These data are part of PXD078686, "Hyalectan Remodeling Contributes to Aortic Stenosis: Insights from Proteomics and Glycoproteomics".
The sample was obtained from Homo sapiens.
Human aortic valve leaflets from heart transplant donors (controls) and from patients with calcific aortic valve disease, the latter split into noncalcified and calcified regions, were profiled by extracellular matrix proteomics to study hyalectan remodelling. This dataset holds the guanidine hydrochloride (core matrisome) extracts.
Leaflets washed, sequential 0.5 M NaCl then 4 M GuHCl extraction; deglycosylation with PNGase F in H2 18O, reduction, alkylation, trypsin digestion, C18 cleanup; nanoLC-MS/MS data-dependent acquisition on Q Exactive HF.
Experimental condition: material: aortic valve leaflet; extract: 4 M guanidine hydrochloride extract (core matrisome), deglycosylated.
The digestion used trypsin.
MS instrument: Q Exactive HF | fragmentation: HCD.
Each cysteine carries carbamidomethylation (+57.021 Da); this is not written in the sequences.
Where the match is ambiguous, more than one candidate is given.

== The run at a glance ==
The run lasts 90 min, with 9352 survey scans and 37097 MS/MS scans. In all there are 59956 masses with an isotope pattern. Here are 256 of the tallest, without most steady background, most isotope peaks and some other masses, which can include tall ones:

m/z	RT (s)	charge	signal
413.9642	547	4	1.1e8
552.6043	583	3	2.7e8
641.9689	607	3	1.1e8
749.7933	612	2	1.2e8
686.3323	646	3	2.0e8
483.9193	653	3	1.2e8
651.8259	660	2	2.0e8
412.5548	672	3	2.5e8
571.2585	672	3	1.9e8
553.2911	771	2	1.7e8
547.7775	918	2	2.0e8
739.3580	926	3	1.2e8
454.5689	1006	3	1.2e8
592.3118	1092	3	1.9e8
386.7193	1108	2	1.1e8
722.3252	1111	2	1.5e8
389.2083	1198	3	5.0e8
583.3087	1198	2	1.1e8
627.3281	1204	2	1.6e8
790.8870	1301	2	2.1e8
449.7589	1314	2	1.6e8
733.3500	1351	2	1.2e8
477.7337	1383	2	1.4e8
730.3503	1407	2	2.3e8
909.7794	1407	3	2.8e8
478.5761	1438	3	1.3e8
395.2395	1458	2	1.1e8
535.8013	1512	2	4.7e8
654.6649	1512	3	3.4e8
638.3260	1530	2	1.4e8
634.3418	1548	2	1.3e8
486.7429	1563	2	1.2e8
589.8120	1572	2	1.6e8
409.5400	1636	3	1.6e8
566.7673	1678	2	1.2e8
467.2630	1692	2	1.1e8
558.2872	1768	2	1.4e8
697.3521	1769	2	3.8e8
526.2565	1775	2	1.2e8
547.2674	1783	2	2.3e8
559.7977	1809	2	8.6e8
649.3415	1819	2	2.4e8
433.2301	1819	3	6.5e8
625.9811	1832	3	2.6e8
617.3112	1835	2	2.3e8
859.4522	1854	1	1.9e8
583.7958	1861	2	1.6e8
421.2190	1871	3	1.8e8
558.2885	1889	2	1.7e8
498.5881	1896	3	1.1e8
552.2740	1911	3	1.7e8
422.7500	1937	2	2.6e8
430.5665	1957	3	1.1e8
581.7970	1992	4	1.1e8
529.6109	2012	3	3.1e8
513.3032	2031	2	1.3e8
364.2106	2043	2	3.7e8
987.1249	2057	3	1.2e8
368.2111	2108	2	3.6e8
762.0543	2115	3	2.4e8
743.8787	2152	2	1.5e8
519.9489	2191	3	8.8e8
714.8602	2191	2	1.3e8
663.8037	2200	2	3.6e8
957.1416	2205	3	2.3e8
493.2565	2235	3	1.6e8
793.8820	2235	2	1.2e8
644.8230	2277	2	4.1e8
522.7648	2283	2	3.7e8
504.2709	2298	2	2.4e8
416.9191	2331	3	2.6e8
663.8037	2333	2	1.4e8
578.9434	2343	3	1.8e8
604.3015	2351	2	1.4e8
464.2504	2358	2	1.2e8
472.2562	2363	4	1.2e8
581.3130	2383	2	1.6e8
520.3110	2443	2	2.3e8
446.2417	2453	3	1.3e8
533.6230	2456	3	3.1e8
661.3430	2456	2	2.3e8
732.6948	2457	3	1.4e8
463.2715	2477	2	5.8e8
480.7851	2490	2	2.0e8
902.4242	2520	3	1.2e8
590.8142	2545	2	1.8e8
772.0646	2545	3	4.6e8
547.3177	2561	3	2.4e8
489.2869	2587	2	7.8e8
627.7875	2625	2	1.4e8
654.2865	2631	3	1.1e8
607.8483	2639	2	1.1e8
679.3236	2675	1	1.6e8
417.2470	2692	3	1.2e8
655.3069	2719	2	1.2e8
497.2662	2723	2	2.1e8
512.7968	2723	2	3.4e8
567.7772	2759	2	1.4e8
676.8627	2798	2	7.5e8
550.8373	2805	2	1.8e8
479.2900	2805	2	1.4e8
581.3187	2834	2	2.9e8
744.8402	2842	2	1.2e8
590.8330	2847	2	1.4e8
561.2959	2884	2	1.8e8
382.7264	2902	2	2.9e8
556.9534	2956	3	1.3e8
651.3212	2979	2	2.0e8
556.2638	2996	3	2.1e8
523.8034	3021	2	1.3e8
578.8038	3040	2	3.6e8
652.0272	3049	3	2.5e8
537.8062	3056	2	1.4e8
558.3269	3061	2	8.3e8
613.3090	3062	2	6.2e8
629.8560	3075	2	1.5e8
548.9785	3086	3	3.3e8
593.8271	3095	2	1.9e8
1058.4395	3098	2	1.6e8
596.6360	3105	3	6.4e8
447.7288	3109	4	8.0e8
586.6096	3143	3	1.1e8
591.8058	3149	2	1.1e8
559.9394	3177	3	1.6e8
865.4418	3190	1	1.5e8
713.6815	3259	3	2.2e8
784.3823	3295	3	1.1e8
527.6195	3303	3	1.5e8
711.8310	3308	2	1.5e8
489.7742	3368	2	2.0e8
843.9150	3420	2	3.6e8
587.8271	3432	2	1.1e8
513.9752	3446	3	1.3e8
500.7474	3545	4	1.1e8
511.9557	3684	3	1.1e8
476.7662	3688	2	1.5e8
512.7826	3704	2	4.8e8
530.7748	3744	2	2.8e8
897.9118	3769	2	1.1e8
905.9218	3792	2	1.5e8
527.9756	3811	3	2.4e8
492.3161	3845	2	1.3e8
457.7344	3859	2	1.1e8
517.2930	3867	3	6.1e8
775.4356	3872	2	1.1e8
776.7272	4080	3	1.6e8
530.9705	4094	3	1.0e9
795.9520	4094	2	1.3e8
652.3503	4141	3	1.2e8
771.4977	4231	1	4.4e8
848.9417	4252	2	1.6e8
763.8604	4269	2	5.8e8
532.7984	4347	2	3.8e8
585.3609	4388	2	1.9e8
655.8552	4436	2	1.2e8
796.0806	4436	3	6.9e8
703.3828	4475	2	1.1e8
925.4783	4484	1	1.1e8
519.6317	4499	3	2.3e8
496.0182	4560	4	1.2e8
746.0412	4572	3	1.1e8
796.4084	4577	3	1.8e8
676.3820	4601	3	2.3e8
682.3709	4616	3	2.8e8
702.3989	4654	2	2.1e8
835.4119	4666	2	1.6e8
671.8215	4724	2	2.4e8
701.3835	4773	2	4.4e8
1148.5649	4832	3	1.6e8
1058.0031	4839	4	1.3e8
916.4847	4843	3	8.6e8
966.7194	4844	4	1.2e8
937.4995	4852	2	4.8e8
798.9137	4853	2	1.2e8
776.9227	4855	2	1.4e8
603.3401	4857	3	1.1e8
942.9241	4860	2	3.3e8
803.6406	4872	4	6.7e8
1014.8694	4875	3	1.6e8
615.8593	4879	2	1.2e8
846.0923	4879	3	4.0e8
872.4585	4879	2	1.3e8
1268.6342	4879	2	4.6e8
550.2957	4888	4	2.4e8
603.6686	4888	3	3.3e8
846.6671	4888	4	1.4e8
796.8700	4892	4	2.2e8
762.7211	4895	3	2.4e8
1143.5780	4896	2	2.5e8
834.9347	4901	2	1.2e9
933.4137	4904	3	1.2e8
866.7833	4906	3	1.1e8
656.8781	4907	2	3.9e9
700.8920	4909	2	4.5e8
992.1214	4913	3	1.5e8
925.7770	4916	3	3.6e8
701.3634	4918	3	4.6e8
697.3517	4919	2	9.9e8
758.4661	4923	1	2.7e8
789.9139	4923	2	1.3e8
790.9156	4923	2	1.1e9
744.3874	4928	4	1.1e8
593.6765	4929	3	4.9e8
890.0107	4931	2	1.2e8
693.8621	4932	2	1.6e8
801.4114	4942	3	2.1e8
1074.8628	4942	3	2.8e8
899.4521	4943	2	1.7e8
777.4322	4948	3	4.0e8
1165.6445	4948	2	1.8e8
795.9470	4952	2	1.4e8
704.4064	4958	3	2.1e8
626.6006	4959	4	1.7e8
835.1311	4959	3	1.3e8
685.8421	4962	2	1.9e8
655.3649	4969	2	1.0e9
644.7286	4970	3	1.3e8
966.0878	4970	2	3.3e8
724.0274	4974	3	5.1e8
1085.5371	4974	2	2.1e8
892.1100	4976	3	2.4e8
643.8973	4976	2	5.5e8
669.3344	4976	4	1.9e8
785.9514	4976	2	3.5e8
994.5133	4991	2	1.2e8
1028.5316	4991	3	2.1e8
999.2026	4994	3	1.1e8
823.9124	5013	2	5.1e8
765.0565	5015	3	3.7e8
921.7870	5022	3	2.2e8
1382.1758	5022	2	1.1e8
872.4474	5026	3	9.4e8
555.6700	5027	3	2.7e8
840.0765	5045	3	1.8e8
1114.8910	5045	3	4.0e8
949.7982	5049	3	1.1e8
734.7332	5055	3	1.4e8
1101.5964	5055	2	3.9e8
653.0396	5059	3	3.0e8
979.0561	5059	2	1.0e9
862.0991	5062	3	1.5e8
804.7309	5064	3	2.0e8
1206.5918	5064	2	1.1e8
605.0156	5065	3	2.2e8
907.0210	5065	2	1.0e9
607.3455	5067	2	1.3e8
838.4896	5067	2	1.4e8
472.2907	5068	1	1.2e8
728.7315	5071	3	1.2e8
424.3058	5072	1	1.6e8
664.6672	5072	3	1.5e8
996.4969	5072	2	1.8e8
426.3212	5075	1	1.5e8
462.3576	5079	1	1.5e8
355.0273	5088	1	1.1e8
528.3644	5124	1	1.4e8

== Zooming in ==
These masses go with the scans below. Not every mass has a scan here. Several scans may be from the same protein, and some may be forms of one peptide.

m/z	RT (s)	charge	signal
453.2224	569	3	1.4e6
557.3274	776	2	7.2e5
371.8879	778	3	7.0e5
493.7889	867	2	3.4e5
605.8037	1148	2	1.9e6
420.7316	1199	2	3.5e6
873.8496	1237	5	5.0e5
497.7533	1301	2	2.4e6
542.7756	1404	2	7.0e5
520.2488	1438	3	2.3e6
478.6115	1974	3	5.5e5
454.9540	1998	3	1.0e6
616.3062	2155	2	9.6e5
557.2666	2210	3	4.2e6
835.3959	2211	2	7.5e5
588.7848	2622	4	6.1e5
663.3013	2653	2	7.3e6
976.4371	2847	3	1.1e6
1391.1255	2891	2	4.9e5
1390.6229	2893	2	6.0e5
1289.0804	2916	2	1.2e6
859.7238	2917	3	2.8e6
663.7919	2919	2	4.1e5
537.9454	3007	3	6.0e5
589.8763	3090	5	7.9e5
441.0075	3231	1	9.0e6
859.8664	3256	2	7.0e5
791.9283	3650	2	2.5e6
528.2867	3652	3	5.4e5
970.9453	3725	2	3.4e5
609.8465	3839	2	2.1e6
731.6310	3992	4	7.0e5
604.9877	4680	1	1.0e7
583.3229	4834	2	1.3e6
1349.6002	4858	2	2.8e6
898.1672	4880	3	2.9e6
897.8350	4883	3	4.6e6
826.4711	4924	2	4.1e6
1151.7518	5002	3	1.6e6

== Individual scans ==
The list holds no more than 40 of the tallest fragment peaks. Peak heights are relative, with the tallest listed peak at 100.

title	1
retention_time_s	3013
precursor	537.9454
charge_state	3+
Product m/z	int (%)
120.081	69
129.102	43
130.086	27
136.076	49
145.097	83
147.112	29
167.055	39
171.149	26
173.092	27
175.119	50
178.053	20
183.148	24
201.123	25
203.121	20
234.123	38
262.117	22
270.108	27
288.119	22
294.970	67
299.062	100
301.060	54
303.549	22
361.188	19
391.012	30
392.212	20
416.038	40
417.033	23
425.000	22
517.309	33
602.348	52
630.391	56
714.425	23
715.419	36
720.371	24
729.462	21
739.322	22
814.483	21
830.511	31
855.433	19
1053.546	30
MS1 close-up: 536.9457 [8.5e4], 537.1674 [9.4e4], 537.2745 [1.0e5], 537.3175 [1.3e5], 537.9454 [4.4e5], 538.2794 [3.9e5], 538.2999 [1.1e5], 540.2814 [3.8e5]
Peptide candidates: none found

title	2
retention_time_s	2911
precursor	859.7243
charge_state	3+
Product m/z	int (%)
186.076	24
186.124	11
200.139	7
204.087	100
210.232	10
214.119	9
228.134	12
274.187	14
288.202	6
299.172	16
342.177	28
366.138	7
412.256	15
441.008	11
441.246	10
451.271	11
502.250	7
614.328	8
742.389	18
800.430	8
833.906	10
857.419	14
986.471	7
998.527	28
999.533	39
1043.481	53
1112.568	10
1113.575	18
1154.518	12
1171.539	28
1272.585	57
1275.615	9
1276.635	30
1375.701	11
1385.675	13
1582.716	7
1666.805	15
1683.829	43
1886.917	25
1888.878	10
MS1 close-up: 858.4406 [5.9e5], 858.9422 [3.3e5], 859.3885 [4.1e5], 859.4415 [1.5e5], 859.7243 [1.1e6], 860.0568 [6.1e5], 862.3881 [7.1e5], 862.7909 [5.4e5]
Peptide candidates:
- LAN[Glycan:HexNAc2Hex3]LTQGEDQYYLR with an M+1 precursor | 90%
From: Clusterin (CLU, P10909)
Peak labels: ox HexNAc-H2O = 186.076, internal NL-CO = 200.139, ox HexNAc = 204.087, internal NL = 228.134, y_2 = 288.202, b_3 = 299.172, ox HexHexNAc = 366.138, b_4 = 412.256, y_3 = 451.271, y_4 = 614.328, y_5 = 742.389, y_6 = 857.419, y_7 = 986.471, y_8 = 1043.481, y_9-NH3 = 1154.518, y_9 = 1171.539, y_10 = 1272.585, y_11 = 1385.675, Y0 = 1683.829, Y1 = 1886.917

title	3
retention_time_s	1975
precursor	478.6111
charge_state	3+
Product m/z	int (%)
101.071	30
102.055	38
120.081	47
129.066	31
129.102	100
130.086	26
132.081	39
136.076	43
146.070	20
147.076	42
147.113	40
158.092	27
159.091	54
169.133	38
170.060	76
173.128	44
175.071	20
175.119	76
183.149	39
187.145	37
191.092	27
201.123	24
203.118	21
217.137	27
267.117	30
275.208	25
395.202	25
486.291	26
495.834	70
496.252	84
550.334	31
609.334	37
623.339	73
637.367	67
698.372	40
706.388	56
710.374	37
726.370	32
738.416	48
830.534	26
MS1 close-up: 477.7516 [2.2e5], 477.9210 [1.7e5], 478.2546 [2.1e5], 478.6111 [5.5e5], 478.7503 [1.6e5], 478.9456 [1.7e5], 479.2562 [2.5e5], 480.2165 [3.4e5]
Peptide candidates:
- SSLSTQDTLLIKK | 90%
From: Matrix-remodeling-associated protein 5 (MXRA5, Q9NR99)
Peak labels: imm(Q) = 101.071, y_1-H2O = 129.102, y_1-NH3 = 130.086, a_2 = 147.076, y_1 = 147.113, b_2 = 175.071, y_2 = 275.208, y_7 = 830.534

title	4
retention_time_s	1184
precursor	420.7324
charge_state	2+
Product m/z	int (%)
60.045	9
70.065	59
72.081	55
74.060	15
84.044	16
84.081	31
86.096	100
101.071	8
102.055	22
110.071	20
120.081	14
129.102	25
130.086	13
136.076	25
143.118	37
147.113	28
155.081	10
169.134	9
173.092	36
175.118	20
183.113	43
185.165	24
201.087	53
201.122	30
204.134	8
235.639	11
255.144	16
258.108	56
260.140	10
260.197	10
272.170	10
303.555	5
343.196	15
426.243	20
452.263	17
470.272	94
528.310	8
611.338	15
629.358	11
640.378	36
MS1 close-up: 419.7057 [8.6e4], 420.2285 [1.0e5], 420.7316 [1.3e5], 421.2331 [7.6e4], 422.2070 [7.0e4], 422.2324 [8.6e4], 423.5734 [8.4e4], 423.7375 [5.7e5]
Peptide candidates:
- AEGIPTPR | 98%
From: Matrix-remodeling-associated protein 5 (MXRA5, Q9NR99)
Peak labels: imm(P) = 70.065, imm(T) = 74.060, imm(E-H2O) = 84.044, imm(L/I) = 86.096, imm(E) = 102.055, a_2 = 173.092, y_1 = 175.118, b_2 = 201.087, y_4++ = 235.639, y_2-NH3 = 255.144, b_3 = 258.108, y_2 = 272.170, y_4-H2O = 452.263, y_4 = 470.272, y_6 = 640.378

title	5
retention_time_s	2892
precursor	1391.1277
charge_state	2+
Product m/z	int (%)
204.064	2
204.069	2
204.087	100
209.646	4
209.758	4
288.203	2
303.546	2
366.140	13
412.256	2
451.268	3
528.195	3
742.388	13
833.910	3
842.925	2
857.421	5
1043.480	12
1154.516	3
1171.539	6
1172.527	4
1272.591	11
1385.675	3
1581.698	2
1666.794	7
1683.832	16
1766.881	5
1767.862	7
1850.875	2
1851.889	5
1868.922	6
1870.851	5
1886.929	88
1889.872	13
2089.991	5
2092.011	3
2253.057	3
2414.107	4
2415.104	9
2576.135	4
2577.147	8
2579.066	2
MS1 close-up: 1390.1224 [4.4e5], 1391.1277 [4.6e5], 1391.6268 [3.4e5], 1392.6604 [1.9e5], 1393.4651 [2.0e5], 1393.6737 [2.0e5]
Peptide candidates:
- LAN[Glycan:HexNAc3Hex3]LTQGEDQYYLR with an M+2 precursor | 90%
From: Clusterin (CLU, P10909)
Peak labels: ox HexNAc = 204.087, y_2 = 288.203, ox HexHexNAc = 366.140, b_4 = 412.256, y_3 = 451.268, ox Hex2HexNAc = 528.195, y_5 = 742.388, y_6 = 857.421, y_8 = 1043.480, y_9-NH3 = 1154.516, y_9 = 1171.539, y_10 = 1272.591, y_11 = 1385.675, Y0 = 1683.832, Y1 = 1886.929, Y2 = 2089.991, Y4 = 2414.107, Y4 isotope = 2415.104, Y5 = 2576.135, Y5 isotope = 2577.147

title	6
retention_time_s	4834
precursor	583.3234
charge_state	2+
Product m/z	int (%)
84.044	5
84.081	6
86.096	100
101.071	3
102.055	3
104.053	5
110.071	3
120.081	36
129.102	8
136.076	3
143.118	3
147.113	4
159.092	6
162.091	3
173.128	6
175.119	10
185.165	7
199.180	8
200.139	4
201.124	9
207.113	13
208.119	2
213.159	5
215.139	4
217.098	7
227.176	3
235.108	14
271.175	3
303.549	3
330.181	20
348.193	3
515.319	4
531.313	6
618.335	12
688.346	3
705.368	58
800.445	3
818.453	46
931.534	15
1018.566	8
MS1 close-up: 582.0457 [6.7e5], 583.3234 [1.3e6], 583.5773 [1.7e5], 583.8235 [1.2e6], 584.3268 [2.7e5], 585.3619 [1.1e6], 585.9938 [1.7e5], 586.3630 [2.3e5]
Peptide candidates:
- FSILSSGWLR | 99%
From: Matrix-remodeling-associated protein 5 (MXRA5, Q9NR99)
Peak labels: imm(L/I) = 86.096, imm(F) = 120.081, imm(W) = 159.092, internal SI-CO = 173.128, y_1 = 175.119, internal IL-CO = 199.180, internal SI = 201.124, a_2 = 207.113, a_2 isotope = 208.119, b_2-H2O = 217.098, internal IL = 227.176, b_2 = 235.108, y_2-NH3 = 271.175, b_3-H2O = 330.181, b_3 = 348.193, y_5 = 618.335, y_6-NH3 = 688.346, y_6 = 705.368, y_7-H2O = 800.445, y_7 = 818.453, y_8 = 931.534, y_9 = 1018.566

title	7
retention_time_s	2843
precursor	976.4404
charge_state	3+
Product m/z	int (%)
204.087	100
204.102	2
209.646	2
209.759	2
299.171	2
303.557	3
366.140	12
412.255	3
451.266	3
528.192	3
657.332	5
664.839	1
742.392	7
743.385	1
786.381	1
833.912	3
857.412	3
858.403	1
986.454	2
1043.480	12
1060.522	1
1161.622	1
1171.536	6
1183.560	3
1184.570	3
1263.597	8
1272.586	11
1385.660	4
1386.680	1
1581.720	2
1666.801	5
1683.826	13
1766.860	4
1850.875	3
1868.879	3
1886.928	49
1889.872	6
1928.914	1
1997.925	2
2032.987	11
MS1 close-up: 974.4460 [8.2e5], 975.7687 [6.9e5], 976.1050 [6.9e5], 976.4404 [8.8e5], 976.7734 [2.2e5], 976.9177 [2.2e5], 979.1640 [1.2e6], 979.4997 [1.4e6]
Peptide candidates:
- LAN[Glycan:HexNAc3Hex3Fuc1]LTQGEDQYYLR with an M+2 precursor | 90%
From: Clusterin (CLU, P10909)
Peak labels: ox HexNAc = 204.087, b_3 = 299.171, ox HexHexNAc = 366.140, b_4 = 412.255, y_3 = 451.266, ox Hex2HexNAc = 528.192, y_5 = 742.392, y_6 = 857.412, y_7 = 986.454, y_8 = 1043.480, y_9 = 1171.536, y_10 = 1272.586, y_11 = 1385.660, Y0 = 1683.826, Y1 = 1886.928

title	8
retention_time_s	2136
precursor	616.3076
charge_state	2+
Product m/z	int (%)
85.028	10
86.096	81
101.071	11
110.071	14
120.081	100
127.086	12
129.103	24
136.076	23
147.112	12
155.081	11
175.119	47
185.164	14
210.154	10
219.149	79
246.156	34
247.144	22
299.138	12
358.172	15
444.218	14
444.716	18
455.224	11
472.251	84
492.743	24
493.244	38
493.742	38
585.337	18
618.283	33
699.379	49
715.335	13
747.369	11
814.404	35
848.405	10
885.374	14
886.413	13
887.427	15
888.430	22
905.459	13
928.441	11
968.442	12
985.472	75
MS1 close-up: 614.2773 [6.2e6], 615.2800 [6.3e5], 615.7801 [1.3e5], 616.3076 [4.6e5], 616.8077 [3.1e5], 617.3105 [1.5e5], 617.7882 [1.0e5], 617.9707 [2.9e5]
Peptide candidates:
- VFGNN[Deamidated]NIPEAR | 98%
From: Matrix-remodeling-associated protein 5 (MXRA5, Q9NR99)
Peak labels: imm(L/I) = 86.096, imm(F) = 120.081, y_1 = 175.119, a_2 = 219.149, y_2 = 246.156, b_2 = 247.144, y_3-NH3 = 358.172, y_4-NH3 = 455.224, y_4 = 472.251, y_5 = 585.337, y_6 = 699.379, y_7 = 814.404, y_8 = 928.441, b_9-H2O = 968.442, y_9 = 985.472

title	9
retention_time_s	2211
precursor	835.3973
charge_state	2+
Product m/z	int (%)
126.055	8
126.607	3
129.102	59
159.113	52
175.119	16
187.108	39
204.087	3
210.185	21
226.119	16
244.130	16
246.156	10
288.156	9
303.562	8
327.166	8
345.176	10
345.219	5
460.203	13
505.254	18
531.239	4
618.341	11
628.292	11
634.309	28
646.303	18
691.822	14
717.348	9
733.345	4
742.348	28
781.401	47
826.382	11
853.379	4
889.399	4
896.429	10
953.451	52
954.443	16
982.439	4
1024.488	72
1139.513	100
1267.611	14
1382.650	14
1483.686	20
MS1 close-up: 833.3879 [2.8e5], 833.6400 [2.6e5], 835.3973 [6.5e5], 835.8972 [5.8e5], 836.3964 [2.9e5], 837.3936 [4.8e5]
Peptide candidates:
- SVTDKDAGDYLCVAR | 99%
From: Matrix-remodeling-associated protein 5 (MXRA5, Q9NR99)
Peak labels: a_2 = 159.113, y_1 = 175.119, b_2 = 187.108, internal DK = 244.130, y_2 = 246.156, b_3 = 288.156, internal TDK-H2O = 327.166, internal TDK = 345.176, internal TDKD = 460.203, y_4 = 505.254, y_5 = 618.341, b_6-H2O = 628.292, y_11++ = 634.309, b_6 = 646.303, y_12++ = 691.822, b_7 = 717.348, y_13-H2O++ = 733.345, y_13++ = 742.348, y_6 = 781.401, precursor-H2O++ = 826.382, b_9 = 889.399, y_7 = 896.429, y_8 = 953.451, y_9 = 1024.488, y_10 = 1139.513, y_11 = 1267.611, y_12 = 1382.650, y_13 = 1483.686

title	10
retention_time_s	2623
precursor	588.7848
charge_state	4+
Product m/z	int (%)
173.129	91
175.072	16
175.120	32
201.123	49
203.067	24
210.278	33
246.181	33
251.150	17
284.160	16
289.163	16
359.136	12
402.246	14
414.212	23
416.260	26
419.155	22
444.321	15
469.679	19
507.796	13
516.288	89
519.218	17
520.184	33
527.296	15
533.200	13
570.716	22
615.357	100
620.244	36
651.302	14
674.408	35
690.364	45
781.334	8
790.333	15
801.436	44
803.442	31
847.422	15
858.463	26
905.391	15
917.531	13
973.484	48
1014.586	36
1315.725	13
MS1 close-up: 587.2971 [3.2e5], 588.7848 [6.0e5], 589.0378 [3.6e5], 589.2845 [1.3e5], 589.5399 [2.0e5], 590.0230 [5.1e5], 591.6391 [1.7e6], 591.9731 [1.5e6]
Peptide candidates:
- VTTVASHTSDSDVPSGVTEVVVK + a calcium ion in place of two protons (+37.947 Da) (site open) | 90%
From: Clusterin (CLU, P10909)
Peak labels: y_3++ = 173.129, b_2 = 201.123, y_2 = 246.181, b_3-H2O = 284.160, y_4 = 444.321, y_10++ = 507.796, b_10++ = 519.218, b_12++ = 620.244, y_19+++ = 651.302, y_6 = 674.408, b_16-H2O++ = 781.334, b_16++ = 790.333, y_9 = 917.531, y_10 = 1014.586

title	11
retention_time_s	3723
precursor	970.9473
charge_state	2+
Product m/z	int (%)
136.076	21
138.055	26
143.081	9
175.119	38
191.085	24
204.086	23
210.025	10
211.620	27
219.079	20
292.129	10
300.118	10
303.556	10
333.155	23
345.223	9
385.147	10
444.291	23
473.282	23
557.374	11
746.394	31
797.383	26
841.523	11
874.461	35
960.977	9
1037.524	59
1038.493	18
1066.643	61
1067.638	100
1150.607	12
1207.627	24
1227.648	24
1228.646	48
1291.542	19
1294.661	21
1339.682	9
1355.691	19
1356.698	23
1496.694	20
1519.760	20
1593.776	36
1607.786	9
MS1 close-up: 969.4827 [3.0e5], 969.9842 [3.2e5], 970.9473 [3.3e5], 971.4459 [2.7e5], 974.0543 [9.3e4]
Peptide candidates:
- SMEPSDSGLYQCIAQVR | 99%
From: Matrix-remodeling-associated protein 5 (MXRA5, Q9NR99)
Peak labels: imm(Y) = 136.076, y_1 = 175.119, a_2 = 191.085, b_2 = 219.079, internal YQ = 292.129, internal PSD = 300.118, y_4 = 473.282, y_6 = 746.394, y_14++ = 797.383, y_7 = 874.461, y_8 = 1037.524, y_9 = 1150.607, y_10 = 1207.627, y_11 = 1294.661, y_13 = 1496.694, y_14 = 1593.776

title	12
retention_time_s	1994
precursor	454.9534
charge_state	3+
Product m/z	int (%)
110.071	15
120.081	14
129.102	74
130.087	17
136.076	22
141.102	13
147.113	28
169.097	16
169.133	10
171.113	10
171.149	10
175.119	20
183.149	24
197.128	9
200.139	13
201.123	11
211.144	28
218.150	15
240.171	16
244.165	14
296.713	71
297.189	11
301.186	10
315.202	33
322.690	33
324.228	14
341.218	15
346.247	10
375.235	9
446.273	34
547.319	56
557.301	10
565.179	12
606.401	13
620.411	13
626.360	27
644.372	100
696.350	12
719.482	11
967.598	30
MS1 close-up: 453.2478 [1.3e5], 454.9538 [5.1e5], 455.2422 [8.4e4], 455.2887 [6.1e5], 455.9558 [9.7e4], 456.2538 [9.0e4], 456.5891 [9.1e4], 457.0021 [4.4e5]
Peptide candidates:
- VPAKPILPTATVR | 99%
From: Matrix-remodeling-associated protein 5 (MXRA5, Q9NR99)
Peak labels: internal PA-CO = 141.102, internal PA = 169.097, a_2 = 169.133, y_1 = 175.119, internal PI-CO = 183.149, b_2 = 197.128, internal AK = 200.139, internal TV = 201.123, internal PI = 211.144, a_3 = 240.171, y_6++ = 322.690, internal PIL = 324.228, y_3 = 375.235, y_4 = 446.273, y_5 = 547.319, b_6 = 606.401, internal PAKPIL = 620.411, y_6-H2O = 626.360, y_6 = 644.372, b_7 = 719.482, y_9 = 967.598

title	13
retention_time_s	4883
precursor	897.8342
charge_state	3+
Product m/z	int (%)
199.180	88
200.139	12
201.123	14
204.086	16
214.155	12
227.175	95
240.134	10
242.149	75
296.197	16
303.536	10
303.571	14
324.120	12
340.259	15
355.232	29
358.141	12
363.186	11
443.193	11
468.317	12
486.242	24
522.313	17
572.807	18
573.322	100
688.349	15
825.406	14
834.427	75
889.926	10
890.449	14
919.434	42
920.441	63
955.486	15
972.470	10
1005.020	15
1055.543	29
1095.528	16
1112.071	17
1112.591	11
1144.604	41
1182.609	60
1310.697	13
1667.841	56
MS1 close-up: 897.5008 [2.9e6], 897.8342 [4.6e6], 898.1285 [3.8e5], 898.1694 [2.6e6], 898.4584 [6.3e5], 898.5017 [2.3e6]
Peptide candidates:
- LILQLTVLEPMEKPIFHDPISEK with an M+1 precursor | 99%
From: Matrix-remodeling-associated protein 5 (MXRA5, Q9NR99)
Peak labels: a_2 = 199.180, internal TV = 201.123, internal LQ-CO = 214.155, b_2 = 227.175, internal LQ = 242.149, b_3 = 340.259, internal ILQ = 355.232, internal EPM = 358.141, y_3 = 363.186, b_4 = 468.317, y_5 = 573.322, y_6 = 688.349, y_7 = 825.406, y_14++ = 834.427, y_16++ = 955.486, y_8 = 972.470, y_17++ = 1005.020, y_18++ = 1055.543, y_10 = 1182.609, y_11 = 1310.697, y_14 = 1667.841

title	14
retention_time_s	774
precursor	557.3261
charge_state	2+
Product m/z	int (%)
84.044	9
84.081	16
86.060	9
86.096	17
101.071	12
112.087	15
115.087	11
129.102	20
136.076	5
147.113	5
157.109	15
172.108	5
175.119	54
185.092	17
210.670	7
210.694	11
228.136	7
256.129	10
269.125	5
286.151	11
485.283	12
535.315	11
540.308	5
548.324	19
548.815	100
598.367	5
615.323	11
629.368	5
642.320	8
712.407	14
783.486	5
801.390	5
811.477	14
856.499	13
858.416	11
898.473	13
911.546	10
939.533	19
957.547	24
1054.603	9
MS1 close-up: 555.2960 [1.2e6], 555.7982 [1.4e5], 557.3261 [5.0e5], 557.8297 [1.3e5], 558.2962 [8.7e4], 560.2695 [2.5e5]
Peptide candidates:
- RTVQLNVQR | 99%
From: Matrix-remodeling-associated protein 5 (MXRA5, Q9NR99)
Peak labels: imm(Q-NH3) = 84.044, imm(L/I) = 86.096, imm(Q) = 101.071, imm(R-NH3) = 112.087, y_1-H2O = 157.109, y_1 = 175.119, internal VQ = 228.136, y_2-NH3 = 286.151, b_4 = 485.283, precursor-H2O++ = 548.324, precursor-NH3++ = 548.815, b_5 = 598.367, y_5 = 629.368, b_6 = 712.407, a_7 = 783.486, b_7 = 811.477, y_7 = 856.499, a_8 = 911.546, b_8 = 939.533, y_8 = 957.547

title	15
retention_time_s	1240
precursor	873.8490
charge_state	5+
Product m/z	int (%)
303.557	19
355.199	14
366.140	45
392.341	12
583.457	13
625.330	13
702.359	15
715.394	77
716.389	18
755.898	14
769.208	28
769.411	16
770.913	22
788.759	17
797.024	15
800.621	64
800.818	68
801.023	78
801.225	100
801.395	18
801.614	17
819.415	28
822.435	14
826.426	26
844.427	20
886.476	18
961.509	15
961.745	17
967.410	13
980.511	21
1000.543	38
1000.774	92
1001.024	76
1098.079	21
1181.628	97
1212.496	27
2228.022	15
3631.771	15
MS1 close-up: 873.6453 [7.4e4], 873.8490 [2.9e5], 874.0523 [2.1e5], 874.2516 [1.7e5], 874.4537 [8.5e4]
Peptide candidates: unassigned

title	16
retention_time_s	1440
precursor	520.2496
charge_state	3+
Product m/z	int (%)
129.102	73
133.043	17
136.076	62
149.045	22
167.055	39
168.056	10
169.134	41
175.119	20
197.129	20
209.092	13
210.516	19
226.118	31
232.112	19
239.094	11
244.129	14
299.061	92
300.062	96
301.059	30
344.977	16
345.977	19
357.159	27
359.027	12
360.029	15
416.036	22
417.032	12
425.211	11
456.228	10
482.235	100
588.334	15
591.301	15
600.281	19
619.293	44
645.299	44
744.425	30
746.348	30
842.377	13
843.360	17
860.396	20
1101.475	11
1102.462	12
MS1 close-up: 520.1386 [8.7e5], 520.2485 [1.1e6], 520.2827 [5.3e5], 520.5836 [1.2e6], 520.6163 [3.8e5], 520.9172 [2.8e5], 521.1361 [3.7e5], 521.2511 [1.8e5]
Peptide candidates:
- DKPVCVNTYGSYR | 99%
From: Cartilage acidic protein 1 (CRTAC1, Q9NQ79)
Peak labels: imm(C(cam)) = 133.043, imm(Y) = 136.076, y_1 = 175.119, b_2-H2O = 226.118, b_2 = 244.129, internal PVC = 357.159, y_3 = 425.211, internal PVCV = 456.228, y_4 = 482.235, b_5 = 600.281, y_5 = 645.299, y_6 = 746.348, y_7-H2O = 842.377, y_7-NH3 = 843.360, y_7 = 860.396, y_9-H2O = 1101.475, y_9-NH3 = 1102.462

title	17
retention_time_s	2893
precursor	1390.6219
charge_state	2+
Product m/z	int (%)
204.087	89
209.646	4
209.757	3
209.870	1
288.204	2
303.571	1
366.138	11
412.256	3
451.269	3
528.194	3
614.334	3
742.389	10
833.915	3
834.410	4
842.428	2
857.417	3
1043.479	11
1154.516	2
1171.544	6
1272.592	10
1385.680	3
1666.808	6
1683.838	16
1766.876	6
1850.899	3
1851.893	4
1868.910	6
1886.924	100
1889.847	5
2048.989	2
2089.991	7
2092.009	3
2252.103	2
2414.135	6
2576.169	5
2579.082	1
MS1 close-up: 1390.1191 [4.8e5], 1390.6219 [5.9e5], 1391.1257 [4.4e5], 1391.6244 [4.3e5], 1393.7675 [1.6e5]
Peptide candidates:
- LAN[Glycan:HexNAc3Hex3]LTQGEDQYYLR with an M+1 precursor | 90%
From: Clusterin (CLU, P10909)
Peak labels: ox HexNAc = 204.087, y_2 = 288.204, ox HexHexNAc = 366.138, b_4 = 412.256, y_3 = 451.269, ox Hex2HexNAc = 528.194, y_4 = 614.334, y_5 = 742.389, Y0++ = 842.428, y_6 = 857.417, y_8 = 1043.479, y_9-NH3 = 1154.516, y_9 = 1171.544, y_10 = 1272.592, y_11 = 1385.680, Y0 = 1683.838, Y1 = 1886.924, Y2 = 2089.991, Y4 = 2414.135, Y5 = 2576.169

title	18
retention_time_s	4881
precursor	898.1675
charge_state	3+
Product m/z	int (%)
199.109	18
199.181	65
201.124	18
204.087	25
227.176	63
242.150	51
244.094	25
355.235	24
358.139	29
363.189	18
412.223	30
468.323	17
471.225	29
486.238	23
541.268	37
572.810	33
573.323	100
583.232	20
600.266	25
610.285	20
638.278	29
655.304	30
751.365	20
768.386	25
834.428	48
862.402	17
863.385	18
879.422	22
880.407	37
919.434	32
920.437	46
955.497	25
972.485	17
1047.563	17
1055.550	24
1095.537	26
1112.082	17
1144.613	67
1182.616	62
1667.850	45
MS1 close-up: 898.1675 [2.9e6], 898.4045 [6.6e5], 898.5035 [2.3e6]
Peptide candidates:
- LILQLTVLEPMEKPIFHDPISEK with an M+2 precursor | 90%
From: Matrix-remodeling-associated protein 5 (MXRA5, Q9NR99)
Peak labels: a_2 = 199.181, b_2 = 227.176, internal ILQ = 355.235, y_3 = 363.189, b_4 = 468.323, internal LEPM = 471.225, internal PMEK = 486.238, y_5 = 573.323, y_14++ = 834.428, y_16++ = 955.497, y_8 = 972.485, y_18++ = 1055.550, y_19++ = 1112.082, y_10 = 1182.616, y_14 = 1667.850

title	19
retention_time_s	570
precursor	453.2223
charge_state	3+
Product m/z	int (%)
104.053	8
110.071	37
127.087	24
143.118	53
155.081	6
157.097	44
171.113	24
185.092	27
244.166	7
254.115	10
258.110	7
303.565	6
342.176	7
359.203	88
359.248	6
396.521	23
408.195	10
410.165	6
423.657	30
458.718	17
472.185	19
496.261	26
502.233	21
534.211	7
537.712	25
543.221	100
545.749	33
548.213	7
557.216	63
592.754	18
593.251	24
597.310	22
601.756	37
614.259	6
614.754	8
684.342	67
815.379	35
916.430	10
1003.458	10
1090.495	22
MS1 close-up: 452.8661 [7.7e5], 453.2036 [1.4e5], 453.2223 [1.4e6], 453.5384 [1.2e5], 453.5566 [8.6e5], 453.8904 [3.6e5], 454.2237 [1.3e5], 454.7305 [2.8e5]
Peptide candidates:
- VAPSSTMSTHPSR | 99%
From: Matrix-remodeling-associated protein 5 (MXRA5, Q9NR99)
Peak labels: imm(M) = 104.053, imm(H) = 110.071, a_2 = 143.118, internal PS-CO = 157.097, b_2 = 171.113, internal PS = 185.092, y_3-NH3 = 342.176, y_3 = 359.203, y_11+++ = 396.521, y_7++ = 408.195, y_8++ = 458.718, y_4 = 496.261, y_9++ = 502.233, y_10++ = 545.749, y_5 = 597.310, y_6 = 684.342, y_7 = 815.379, y_8 = 916.430, y_9 = 1003.458, y_10 = 1090.495

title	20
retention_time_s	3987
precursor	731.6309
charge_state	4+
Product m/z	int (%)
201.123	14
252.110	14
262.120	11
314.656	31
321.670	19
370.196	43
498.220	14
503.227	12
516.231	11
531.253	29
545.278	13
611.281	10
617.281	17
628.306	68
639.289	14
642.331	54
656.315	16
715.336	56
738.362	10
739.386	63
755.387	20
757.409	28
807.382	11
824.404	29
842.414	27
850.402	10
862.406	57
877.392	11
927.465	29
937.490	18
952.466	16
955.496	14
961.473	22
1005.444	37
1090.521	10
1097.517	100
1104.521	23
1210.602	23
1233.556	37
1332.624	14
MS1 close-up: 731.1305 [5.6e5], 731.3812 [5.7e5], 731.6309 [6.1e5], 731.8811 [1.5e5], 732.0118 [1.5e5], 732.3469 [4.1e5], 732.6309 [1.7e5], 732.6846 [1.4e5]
Peptide candidates:
- QYHNLVSIIN[Deamidated]GETLKLPCTPPGAGQGR with an M+2 precursor | 90%
From: Matrix-remodeling-associated protein 5 (MXRA5, Q9NR99)
Peak labels: internal SI = 201.123, internal HN = 252.110, y_7++ = 321.670, y_8++ = 370.196, y_6 = 545.278, b_5-NH3 = 639.289, y_7 = 642.331, b_5 = 656.315, b_6-NH3 = 738.362, y_8 = 739.386, b_6 = 755.387, b_7-H2O = 824.404, b_7 = 842.414, y_18++ = 927.465, b_8-H2O = 937.490, b_8 = 955.496, y_11 = 1097.517, y_12 = 1210.602

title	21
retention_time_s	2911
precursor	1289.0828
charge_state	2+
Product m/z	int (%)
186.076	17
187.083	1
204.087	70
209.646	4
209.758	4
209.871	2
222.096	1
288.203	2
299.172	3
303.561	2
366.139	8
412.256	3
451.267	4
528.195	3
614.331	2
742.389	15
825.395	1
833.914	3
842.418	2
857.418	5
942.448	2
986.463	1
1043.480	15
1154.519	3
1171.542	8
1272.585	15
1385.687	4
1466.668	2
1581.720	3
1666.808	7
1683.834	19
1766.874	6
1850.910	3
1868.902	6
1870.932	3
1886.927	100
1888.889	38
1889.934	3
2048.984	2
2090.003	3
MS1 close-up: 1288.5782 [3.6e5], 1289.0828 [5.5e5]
Peptide candidates:
- LAN[Glycan:HexNAc2Hex3]LTQGEDQYYLR with an M+1 precursor | 90%
From: Clusterin (CLU, P10909)
Peak labels: ox HexNAc-H2O = 186.076, ox HexNAc = 204.087, y_2 = 288.203, b_3 = 299.172, ox HexHexNAc = 366.139, b_4 = 412.256, y_3 = 451.267, ox Hex2HexNAc = 528.195, y_4 = 614.331, y_5 = 742.389, Y0++ = 842.418, y_6 = 857.418, b_9 = 942.448, y_7 = 986.463, y_8 = 1043.480, y_9-NH3 = 1154.519, y_9 = 1171.542, y_10 = 1272.585, Y0 = 1683.834, Y1 = 1886.927, Y2 = 2090.003

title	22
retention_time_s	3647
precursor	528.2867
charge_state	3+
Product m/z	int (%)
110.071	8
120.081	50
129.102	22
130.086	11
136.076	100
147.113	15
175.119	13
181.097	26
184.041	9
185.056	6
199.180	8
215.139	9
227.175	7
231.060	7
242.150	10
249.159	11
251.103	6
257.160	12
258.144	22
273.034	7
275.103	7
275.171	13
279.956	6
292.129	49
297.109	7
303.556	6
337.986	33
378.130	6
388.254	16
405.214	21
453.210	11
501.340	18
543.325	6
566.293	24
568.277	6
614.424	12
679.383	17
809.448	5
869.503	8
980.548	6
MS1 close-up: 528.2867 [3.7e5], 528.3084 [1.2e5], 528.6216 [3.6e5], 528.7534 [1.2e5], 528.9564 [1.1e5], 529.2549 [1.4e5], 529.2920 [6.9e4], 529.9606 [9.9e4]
Peptide candidates:
- YQIYQDGTLLIQK | 99%
From: Matrix-remodeling-associated protein 5 (MXRA5, Q9NR99)
Peak labels: y_1-H2O = 129.102, y_1-NH3 = 130.086, imm(Y) = 136.076, y_1 = 147.113, internal LL-CO = 199.180, internal TL = 215.139, internal LL = 227.175, internal QI = 242.150, y_2-H2O = 257.160, y_2-NH3 = 258.144, b_2-NH3 = 275.103, y_2 = 275.171, b_2 = 292.129, y_3 = 388.254, b_3 = 405.214, y_4 = 501.340, b_4 = 568.277, y_5 = 614.424, y_8-H2O = 869.503

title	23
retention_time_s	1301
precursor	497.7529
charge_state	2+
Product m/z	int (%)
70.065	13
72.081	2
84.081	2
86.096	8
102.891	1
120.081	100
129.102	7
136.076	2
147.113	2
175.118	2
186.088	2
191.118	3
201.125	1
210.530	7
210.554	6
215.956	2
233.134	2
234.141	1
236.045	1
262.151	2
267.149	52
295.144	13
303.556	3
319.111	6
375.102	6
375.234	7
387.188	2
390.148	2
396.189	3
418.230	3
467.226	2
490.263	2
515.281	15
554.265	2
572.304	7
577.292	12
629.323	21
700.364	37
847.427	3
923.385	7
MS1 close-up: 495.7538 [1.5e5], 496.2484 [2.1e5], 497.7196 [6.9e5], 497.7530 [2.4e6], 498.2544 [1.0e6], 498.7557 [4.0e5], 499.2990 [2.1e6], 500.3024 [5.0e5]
Peptide candidates:
- FFAGGPP[Oxidation]ASK | 70%
From: Matrix-remodeling-associated protein 5 (MXRA5, Q9NR99), if the peptide is right
Peak labels: imm(P) = 70.065, imm(K-NH3) = 84.081, imm(F) = 120.081, y_1-H2O = 129.102, y_1 = 147.113, internal AGG = 186.088, y_2 = 234.141, a_2 = 267.149, b_2 = 295.144, y_4 = 418.230, y_5 = 515.281, y_6 = 572.304, y_7 = 629.323, y_8 = 700.364, y_9 = 847.427

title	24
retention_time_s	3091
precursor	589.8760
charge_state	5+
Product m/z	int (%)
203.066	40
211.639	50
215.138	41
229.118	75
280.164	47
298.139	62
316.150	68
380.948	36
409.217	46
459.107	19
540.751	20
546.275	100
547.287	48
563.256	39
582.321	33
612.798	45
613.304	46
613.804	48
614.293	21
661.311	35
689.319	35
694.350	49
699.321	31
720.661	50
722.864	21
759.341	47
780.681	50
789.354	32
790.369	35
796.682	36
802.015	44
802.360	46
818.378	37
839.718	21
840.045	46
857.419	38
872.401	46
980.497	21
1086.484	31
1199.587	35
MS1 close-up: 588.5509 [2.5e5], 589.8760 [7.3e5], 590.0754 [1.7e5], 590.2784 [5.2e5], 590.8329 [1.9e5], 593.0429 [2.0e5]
Peptide candidates:
- IDSLLEN[Deamidated]DRQQTHMLDVM[Oxidation]QDHFSR | 30%
- IDSLLEN[Deamidated]DRQQTHM[Oxidation]LDVMQDHFSR | 25%
- IDSLLENDRQQ[Deamidated]THMLDVM[Oxidation]QDHFSR | 10%
- IDSLLENDRQ[Deamidated]QTHMLDVM[Oxidation]QDHFSR | 10%
From: Clusterin (CLU, P10909), if the peptide is right
Peak labels for the first candidate: b_2 = 229.118, b_3-H2O = 298.139, b_3 = 316.150, y_3 = 409.217, y_4 = 546.275, y_5 = 661.311, b_12-NH3++ = 699.321, y_17+++ = 720.661, y_6 = 789.354, y_19+++ = 802.015, y_20+++ = 839.718, y_20+++ isotope = 840.045, y_7-CH4SO = 872.401, y_10-CH4SO = 1199.587

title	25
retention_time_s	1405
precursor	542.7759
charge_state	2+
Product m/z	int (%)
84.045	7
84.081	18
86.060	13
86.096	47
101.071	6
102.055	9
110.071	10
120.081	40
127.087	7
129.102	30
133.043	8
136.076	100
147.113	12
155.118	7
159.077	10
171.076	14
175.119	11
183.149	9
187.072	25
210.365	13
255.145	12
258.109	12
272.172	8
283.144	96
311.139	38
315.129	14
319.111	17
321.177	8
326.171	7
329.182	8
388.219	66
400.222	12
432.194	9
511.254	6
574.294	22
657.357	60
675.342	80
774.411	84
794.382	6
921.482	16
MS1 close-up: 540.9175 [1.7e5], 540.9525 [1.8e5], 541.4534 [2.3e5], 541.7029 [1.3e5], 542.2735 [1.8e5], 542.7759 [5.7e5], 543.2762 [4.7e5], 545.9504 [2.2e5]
Peptide candidates:
- YFVTSQSPR | 99%
From: Matrix-remodeling-associated protein 5 (MXRA5, Q9NR99)
Peak labels: imm(Q-NH3) = 84.045, imm(Q) = 101.071, imm(F) = 120.081, imm(Y) = 136.076, y_1 = 175.119, y_2-NH3 = 255.145, y_2 = 272.172, a_2 = 283.144, b_2 = 311.139, b_4 = 511.254, y_5 = 574.294, y_6 = 675.342, y_7 = 774.411, y_8 = 921.482

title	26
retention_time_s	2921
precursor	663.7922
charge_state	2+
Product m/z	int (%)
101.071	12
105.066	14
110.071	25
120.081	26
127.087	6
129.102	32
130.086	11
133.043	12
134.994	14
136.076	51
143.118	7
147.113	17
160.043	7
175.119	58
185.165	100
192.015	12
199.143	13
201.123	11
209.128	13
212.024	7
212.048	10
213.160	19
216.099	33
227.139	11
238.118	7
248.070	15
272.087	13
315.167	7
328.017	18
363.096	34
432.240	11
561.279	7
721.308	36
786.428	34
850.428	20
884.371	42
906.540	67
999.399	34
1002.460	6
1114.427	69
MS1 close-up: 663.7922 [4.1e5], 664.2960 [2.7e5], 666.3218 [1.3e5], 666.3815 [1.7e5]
Peptide candidates:
- LVDN[Deamidated]YCEAWR | 99%
From: Collagen alpha-1(XV) chain (COL15A1, P39059)
Peak labels: imm(C(cam)) = 133.043, imm(Y) = 136.076, y_1 = 175.119, a_2 = 185.165, b_2 = 213.160, y_3 = 432.240, y_4 = 561.279, y_5 = 721.308, y_6 = 884.371, y_7 = 999.399, y_8 = 1114.427

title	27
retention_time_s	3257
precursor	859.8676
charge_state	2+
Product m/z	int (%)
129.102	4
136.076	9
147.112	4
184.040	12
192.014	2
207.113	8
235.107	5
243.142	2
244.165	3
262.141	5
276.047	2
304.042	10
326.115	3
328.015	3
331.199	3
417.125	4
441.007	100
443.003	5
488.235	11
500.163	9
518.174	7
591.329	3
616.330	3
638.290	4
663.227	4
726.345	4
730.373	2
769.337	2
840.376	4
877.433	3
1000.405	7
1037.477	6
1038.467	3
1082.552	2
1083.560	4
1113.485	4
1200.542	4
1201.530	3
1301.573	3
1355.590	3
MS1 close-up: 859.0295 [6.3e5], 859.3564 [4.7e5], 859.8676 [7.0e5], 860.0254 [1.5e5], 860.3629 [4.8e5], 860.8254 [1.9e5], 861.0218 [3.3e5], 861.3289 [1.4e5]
Peptide candidates:
- AYEGGQLCAMCFSPK | 99%
From: Matrix-remodeling-associated protein 5 (MXRA5, Q9NR99)
Peak labels: y_1-H2O = 129.102, imm(Y) = 136.076, y_1 = 147.112, a_2 = 207.113, b_2 = 235.107, y_2 = 244.165, y_3 = 331.199, y_5 = 638.290, y_6 = 769.337, y_7 = 840.376, y_8 = 1000.405, y_9 = 1113.485, y_12 = 1355.590

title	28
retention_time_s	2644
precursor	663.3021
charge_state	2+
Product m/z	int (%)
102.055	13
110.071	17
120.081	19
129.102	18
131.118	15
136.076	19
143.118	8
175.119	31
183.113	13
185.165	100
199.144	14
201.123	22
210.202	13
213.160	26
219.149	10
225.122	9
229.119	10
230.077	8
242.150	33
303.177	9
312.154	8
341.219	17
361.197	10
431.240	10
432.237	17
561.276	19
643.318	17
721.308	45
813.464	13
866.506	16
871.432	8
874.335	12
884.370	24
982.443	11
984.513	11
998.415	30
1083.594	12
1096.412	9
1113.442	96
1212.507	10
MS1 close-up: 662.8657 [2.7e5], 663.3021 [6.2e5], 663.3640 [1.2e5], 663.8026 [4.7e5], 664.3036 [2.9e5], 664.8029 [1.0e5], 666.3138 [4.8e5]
Against scan 26, this peptide measures about 0.98 Da lighter. Recurring here: scan 26's b_2, y_1, y_3, y_4, y_5 and y_6. Moved by the same mass: that scan's y_7 to 998.415, y_8 to 1113.442.
Peptide candidates:
- LVDNYCEAWR | 99%
From: Collagen alpha-1(XV) chain (COL15A1, P39059)
Peak labels: imm(E) = 102.055, imm(Y) = 136.076, y_1 = 175.119, a_2 = 185.165, b_2 = 213.160, internal DN = 230.077, y_2 = 361.197, y_3 = 432.237, y_4 = 561.276, y_5 = 721.308, y_6 = 884.370, y_7 = 998.415, y_8-NH3 = 1096.412, y_8 = 1113.442, y_9 = 1212.507

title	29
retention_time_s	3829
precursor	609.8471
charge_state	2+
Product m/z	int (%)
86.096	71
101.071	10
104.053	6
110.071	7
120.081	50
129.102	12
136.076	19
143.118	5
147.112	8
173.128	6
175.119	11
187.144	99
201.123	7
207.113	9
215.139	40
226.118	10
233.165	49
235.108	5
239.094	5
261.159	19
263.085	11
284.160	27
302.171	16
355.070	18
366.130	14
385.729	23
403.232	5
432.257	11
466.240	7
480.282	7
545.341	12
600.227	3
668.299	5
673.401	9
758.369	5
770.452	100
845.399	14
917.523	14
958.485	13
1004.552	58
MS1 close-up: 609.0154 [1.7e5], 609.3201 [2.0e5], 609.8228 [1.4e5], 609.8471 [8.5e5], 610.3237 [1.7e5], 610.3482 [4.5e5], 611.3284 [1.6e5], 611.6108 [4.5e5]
Peptide candidates:
- TLSFPQLGVTR | 99%
From: Matrix-remodeling-associated protein 5 (MXRA5, Q9NR99)
Peak labels: imm(L/I) = 86.096, imm(Q) = 101.071, imm(F) = 120.081, internal LS-CO = 173.128, y_1 = 175.119, a_2 = 187.144, internal LS = 201.123, internal SF-CO = 207.113, b_2 = 215.139, internal PQ = 226.118, internal SF = 235.108, b_3-H2O = 284.160, b_3 = 302.171, y_7++ = 385.729, y_4 = 432.257, y_5 = 545.341, y_6 = 673.401, y_7 = 770.452, y_8 = 917.523, y_9 = 1004.552

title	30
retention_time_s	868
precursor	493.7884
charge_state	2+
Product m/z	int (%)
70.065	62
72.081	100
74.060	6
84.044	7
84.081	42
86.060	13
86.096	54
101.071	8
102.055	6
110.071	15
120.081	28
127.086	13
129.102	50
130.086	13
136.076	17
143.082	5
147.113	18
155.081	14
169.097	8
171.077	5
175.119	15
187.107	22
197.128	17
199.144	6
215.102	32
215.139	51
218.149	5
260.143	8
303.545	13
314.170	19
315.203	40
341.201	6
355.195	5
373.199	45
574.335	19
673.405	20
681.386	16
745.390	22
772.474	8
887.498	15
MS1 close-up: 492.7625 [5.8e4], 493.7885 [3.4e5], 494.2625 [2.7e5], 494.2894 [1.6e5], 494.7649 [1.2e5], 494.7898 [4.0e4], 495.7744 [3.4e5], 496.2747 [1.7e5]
Peptide candidates:
- VDVVMKPAK | 99%
From: Matrix-remodeling-associated protein 5 (MXRA5, Q9NR99)
Peak labels: imm(P) = 70.065, imm(V) = 72.081, imm(K-NH3) = 84.081, y_1-H2O = 129.102, y_1-NH3 = 130.086, y_1 = 147.113, internal PA = 169.097, a_2 = 187.107, internal VV = 199.144, b_2 = 215.102, y_2 = 218.149, internal MK = 260.143, b_3 = 314.170, y_3 = 315.203, y_5 = 574.335, y_6 = 673.405, y_7 = 772.474, y_8 = 887.498

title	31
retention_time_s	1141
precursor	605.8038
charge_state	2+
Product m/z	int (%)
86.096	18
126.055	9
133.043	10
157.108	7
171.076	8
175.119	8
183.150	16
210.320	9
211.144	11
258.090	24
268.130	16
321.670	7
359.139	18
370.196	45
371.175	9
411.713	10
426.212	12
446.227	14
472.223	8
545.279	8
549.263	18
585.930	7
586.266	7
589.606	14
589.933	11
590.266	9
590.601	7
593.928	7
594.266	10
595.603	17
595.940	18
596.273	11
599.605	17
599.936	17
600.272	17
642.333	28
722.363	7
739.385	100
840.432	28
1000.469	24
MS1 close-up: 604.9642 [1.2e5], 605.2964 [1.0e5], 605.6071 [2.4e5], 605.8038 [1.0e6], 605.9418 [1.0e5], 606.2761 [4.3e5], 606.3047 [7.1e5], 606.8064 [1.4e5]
Peptide candidates:
- LPCTPPGAGQGR | 99%
From: Matrix-remodeling-associated protein 5 (MXRA5, Q9NR99)
Peak labels: imm(L/I) = 86.096, imm(C(cam)) = 133.043, y_1-H2O = 157.108, y_1 = 175.119, a_2 = 183.150, b_2 = 211.144, internal PC = 258.090, y_7++ = 321.670, internal PCT = 359.139, y_8++ = 370.196, b_3 = 371.175, y_9-H2O++ = 411.713, b_4 = 472.223, y_6 = 545.279, y_11++ = 549.263, y_7 = 642.333, y_8-NH3 = 722.363, y_8 = 739.385, y_9 = 840.432, y_10 = 1000.469

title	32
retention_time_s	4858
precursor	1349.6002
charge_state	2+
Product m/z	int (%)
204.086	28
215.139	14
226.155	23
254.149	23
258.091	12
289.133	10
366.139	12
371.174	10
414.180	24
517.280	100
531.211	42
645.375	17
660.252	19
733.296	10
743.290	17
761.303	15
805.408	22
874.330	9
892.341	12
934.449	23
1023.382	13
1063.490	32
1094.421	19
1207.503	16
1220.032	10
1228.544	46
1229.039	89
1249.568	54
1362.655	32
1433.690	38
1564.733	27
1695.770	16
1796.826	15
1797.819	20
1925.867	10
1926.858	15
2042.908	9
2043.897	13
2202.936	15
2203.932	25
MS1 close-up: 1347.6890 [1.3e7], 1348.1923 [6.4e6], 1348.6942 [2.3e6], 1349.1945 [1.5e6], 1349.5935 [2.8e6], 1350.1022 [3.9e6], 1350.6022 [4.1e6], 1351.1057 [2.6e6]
Peptide candidates:
- ELPGVCN[Deamidated]ETMMALWEECKPCLK with an M+2 precursor | 85%
From: Clusterin (CLU, P10909)
Peak labels: a_2 = 215.139, internal KP = 226.155, internal PGV = 254.149, internal PC = 258.091, internal CK = 289.133, internal PCL = 371.174, internal PGVC = 414.180, y_4 = 517.280, y_5 = 645.375, y_6 = 805.408, y_7 = 934.449, y_8 = 1063.490, y_9 = 1249.568, y_10 = 1362.655, y_11 = 1433.690, y_12 = 1564.733, y_13 = 1695.770, y_14 = 1796.826, y_14 isotope = 1797.819, y_15 = 1925.867, y_15 isotope = 1926.858

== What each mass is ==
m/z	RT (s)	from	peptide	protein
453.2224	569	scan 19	VAPSSTMSTHPSR	MXRA5
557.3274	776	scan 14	RTVQLNVQR	MXRA5
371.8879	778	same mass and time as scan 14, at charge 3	RTVQLNVQR	MXRA5
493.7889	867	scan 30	VDVVMKPAK	MXRA5
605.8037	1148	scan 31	LPCTPPGAGQGR	MXRA5
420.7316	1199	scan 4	AEGIPTPR	MXRA5
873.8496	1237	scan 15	unassigned	-
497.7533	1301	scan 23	FFAGGPP[Oxidation]ASK (uncertain)	MXRA5, if the peptide is right
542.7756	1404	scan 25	YFVTSQSPR	MXRA5
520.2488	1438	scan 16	DKPVCVNTYGSYR	CRTAC1
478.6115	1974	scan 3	SSLSTQDTLLIKK	MXRA5
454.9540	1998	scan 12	VPAKPILPTATVR	MXRA5
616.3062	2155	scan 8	VFGNN[Deamidated]NIPEAR	MXRA5
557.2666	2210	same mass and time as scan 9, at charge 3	SVTDKDAGDYLCVAR	MXRA5
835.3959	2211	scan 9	SVTDKDAGDYLCVAR	MXRA5
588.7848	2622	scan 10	VTTVASHTSDSDVPSGVTEVVVK + a calcium ion in place of two protons (+37.947 Da) (site open)	CLU
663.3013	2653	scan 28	LVDNYCEAWR	COL15A1
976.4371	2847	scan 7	LAN[Glycan:HexNAc3Hex3Fuc1]LTQGEDQYYLR with an M+2 precursor	CLU
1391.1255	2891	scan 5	LAN[Glycan:HexNAc3Hex3]LTQGEDQYYLR with an M+2 precursor	CLU
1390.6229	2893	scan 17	LAN[Glycan:HexNAc3Hex3]LTQGEDQYYLR with an M+1 precursor	CLU
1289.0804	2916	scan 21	LAN[Glycan:HexNAc2Hex3]LTQGEDQYYLR with an M+1 precursor	CLU
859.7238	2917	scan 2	LAN[Glycan:HexNAc2Hex3]LTQGEDQYYLR with an M+1 precursor	CLU
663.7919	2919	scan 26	LVDN[Deamidated]YCEAWR	COL15A1
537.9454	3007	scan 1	unassigned	-
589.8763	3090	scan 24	IDSLLEN[Deamidated]DRQQTHMLDVM[Oxidation]QDHFSR (only a guess)	CLU, if the peptide is right
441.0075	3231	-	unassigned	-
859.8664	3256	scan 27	AYEGGQLCAMCFSPK	MXRA5
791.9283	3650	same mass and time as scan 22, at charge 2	YQIYQDGTLLIQK	MXRA5
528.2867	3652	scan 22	YQIYQDGTLLIQK	MXRA5
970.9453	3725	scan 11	SMEPSDSGLYQCIAQVR	MXRA5
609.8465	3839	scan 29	TLSFPQLGVTR	MXRA5
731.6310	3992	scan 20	QYHNLVSIIN[Deamidated]GETLKLPCTPPGAGQGR with an M+2 precursor	MXRA5
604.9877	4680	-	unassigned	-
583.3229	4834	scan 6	FSILSSGWLR	MXRA5
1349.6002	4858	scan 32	ELPGVCN[Deamidated]ETMMALWEECKPCLK with an M+2 precursor	CLU
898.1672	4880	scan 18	LILQLTVLEPMEKPIFHDPISEK with an M+2 precursor	MXRA5
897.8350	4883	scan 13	LILQLTVLEPMEKPIFHDPISEK with an M+1 precursor	MXRA5
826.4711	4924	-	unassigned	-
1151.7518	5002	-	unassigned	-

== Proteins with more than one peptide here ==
- Scans 2, 5, 7, 10, 17, 21 and 32: 3 peptides of Clusterin (CLU, P10909). These scans cover residues 97-118 and 372-408 of its 449 residues. Scan 24 may belong here too.
- Scans 3, 4, 6, 8, 9, 11, 12, 13, 14, 18, 19, 20, 22, 25, 27, 29, 30 and 31: 17 peptides of Matrix-remodeling-associated protein 5 (MXRA5, Q9NR99). These scans cover residues 246-260, 532-541, 544-560, 1046-1058, 1136-1148, 1608-1620, 1632-1640, 1701-1711, 1737-1747, 2133-2141, 2210-2224, 2236-2244, 2395-2407, 2468-2475, 2529-2551 and 2642-2668 of its 2828 residues. Scan 23 may belong here too.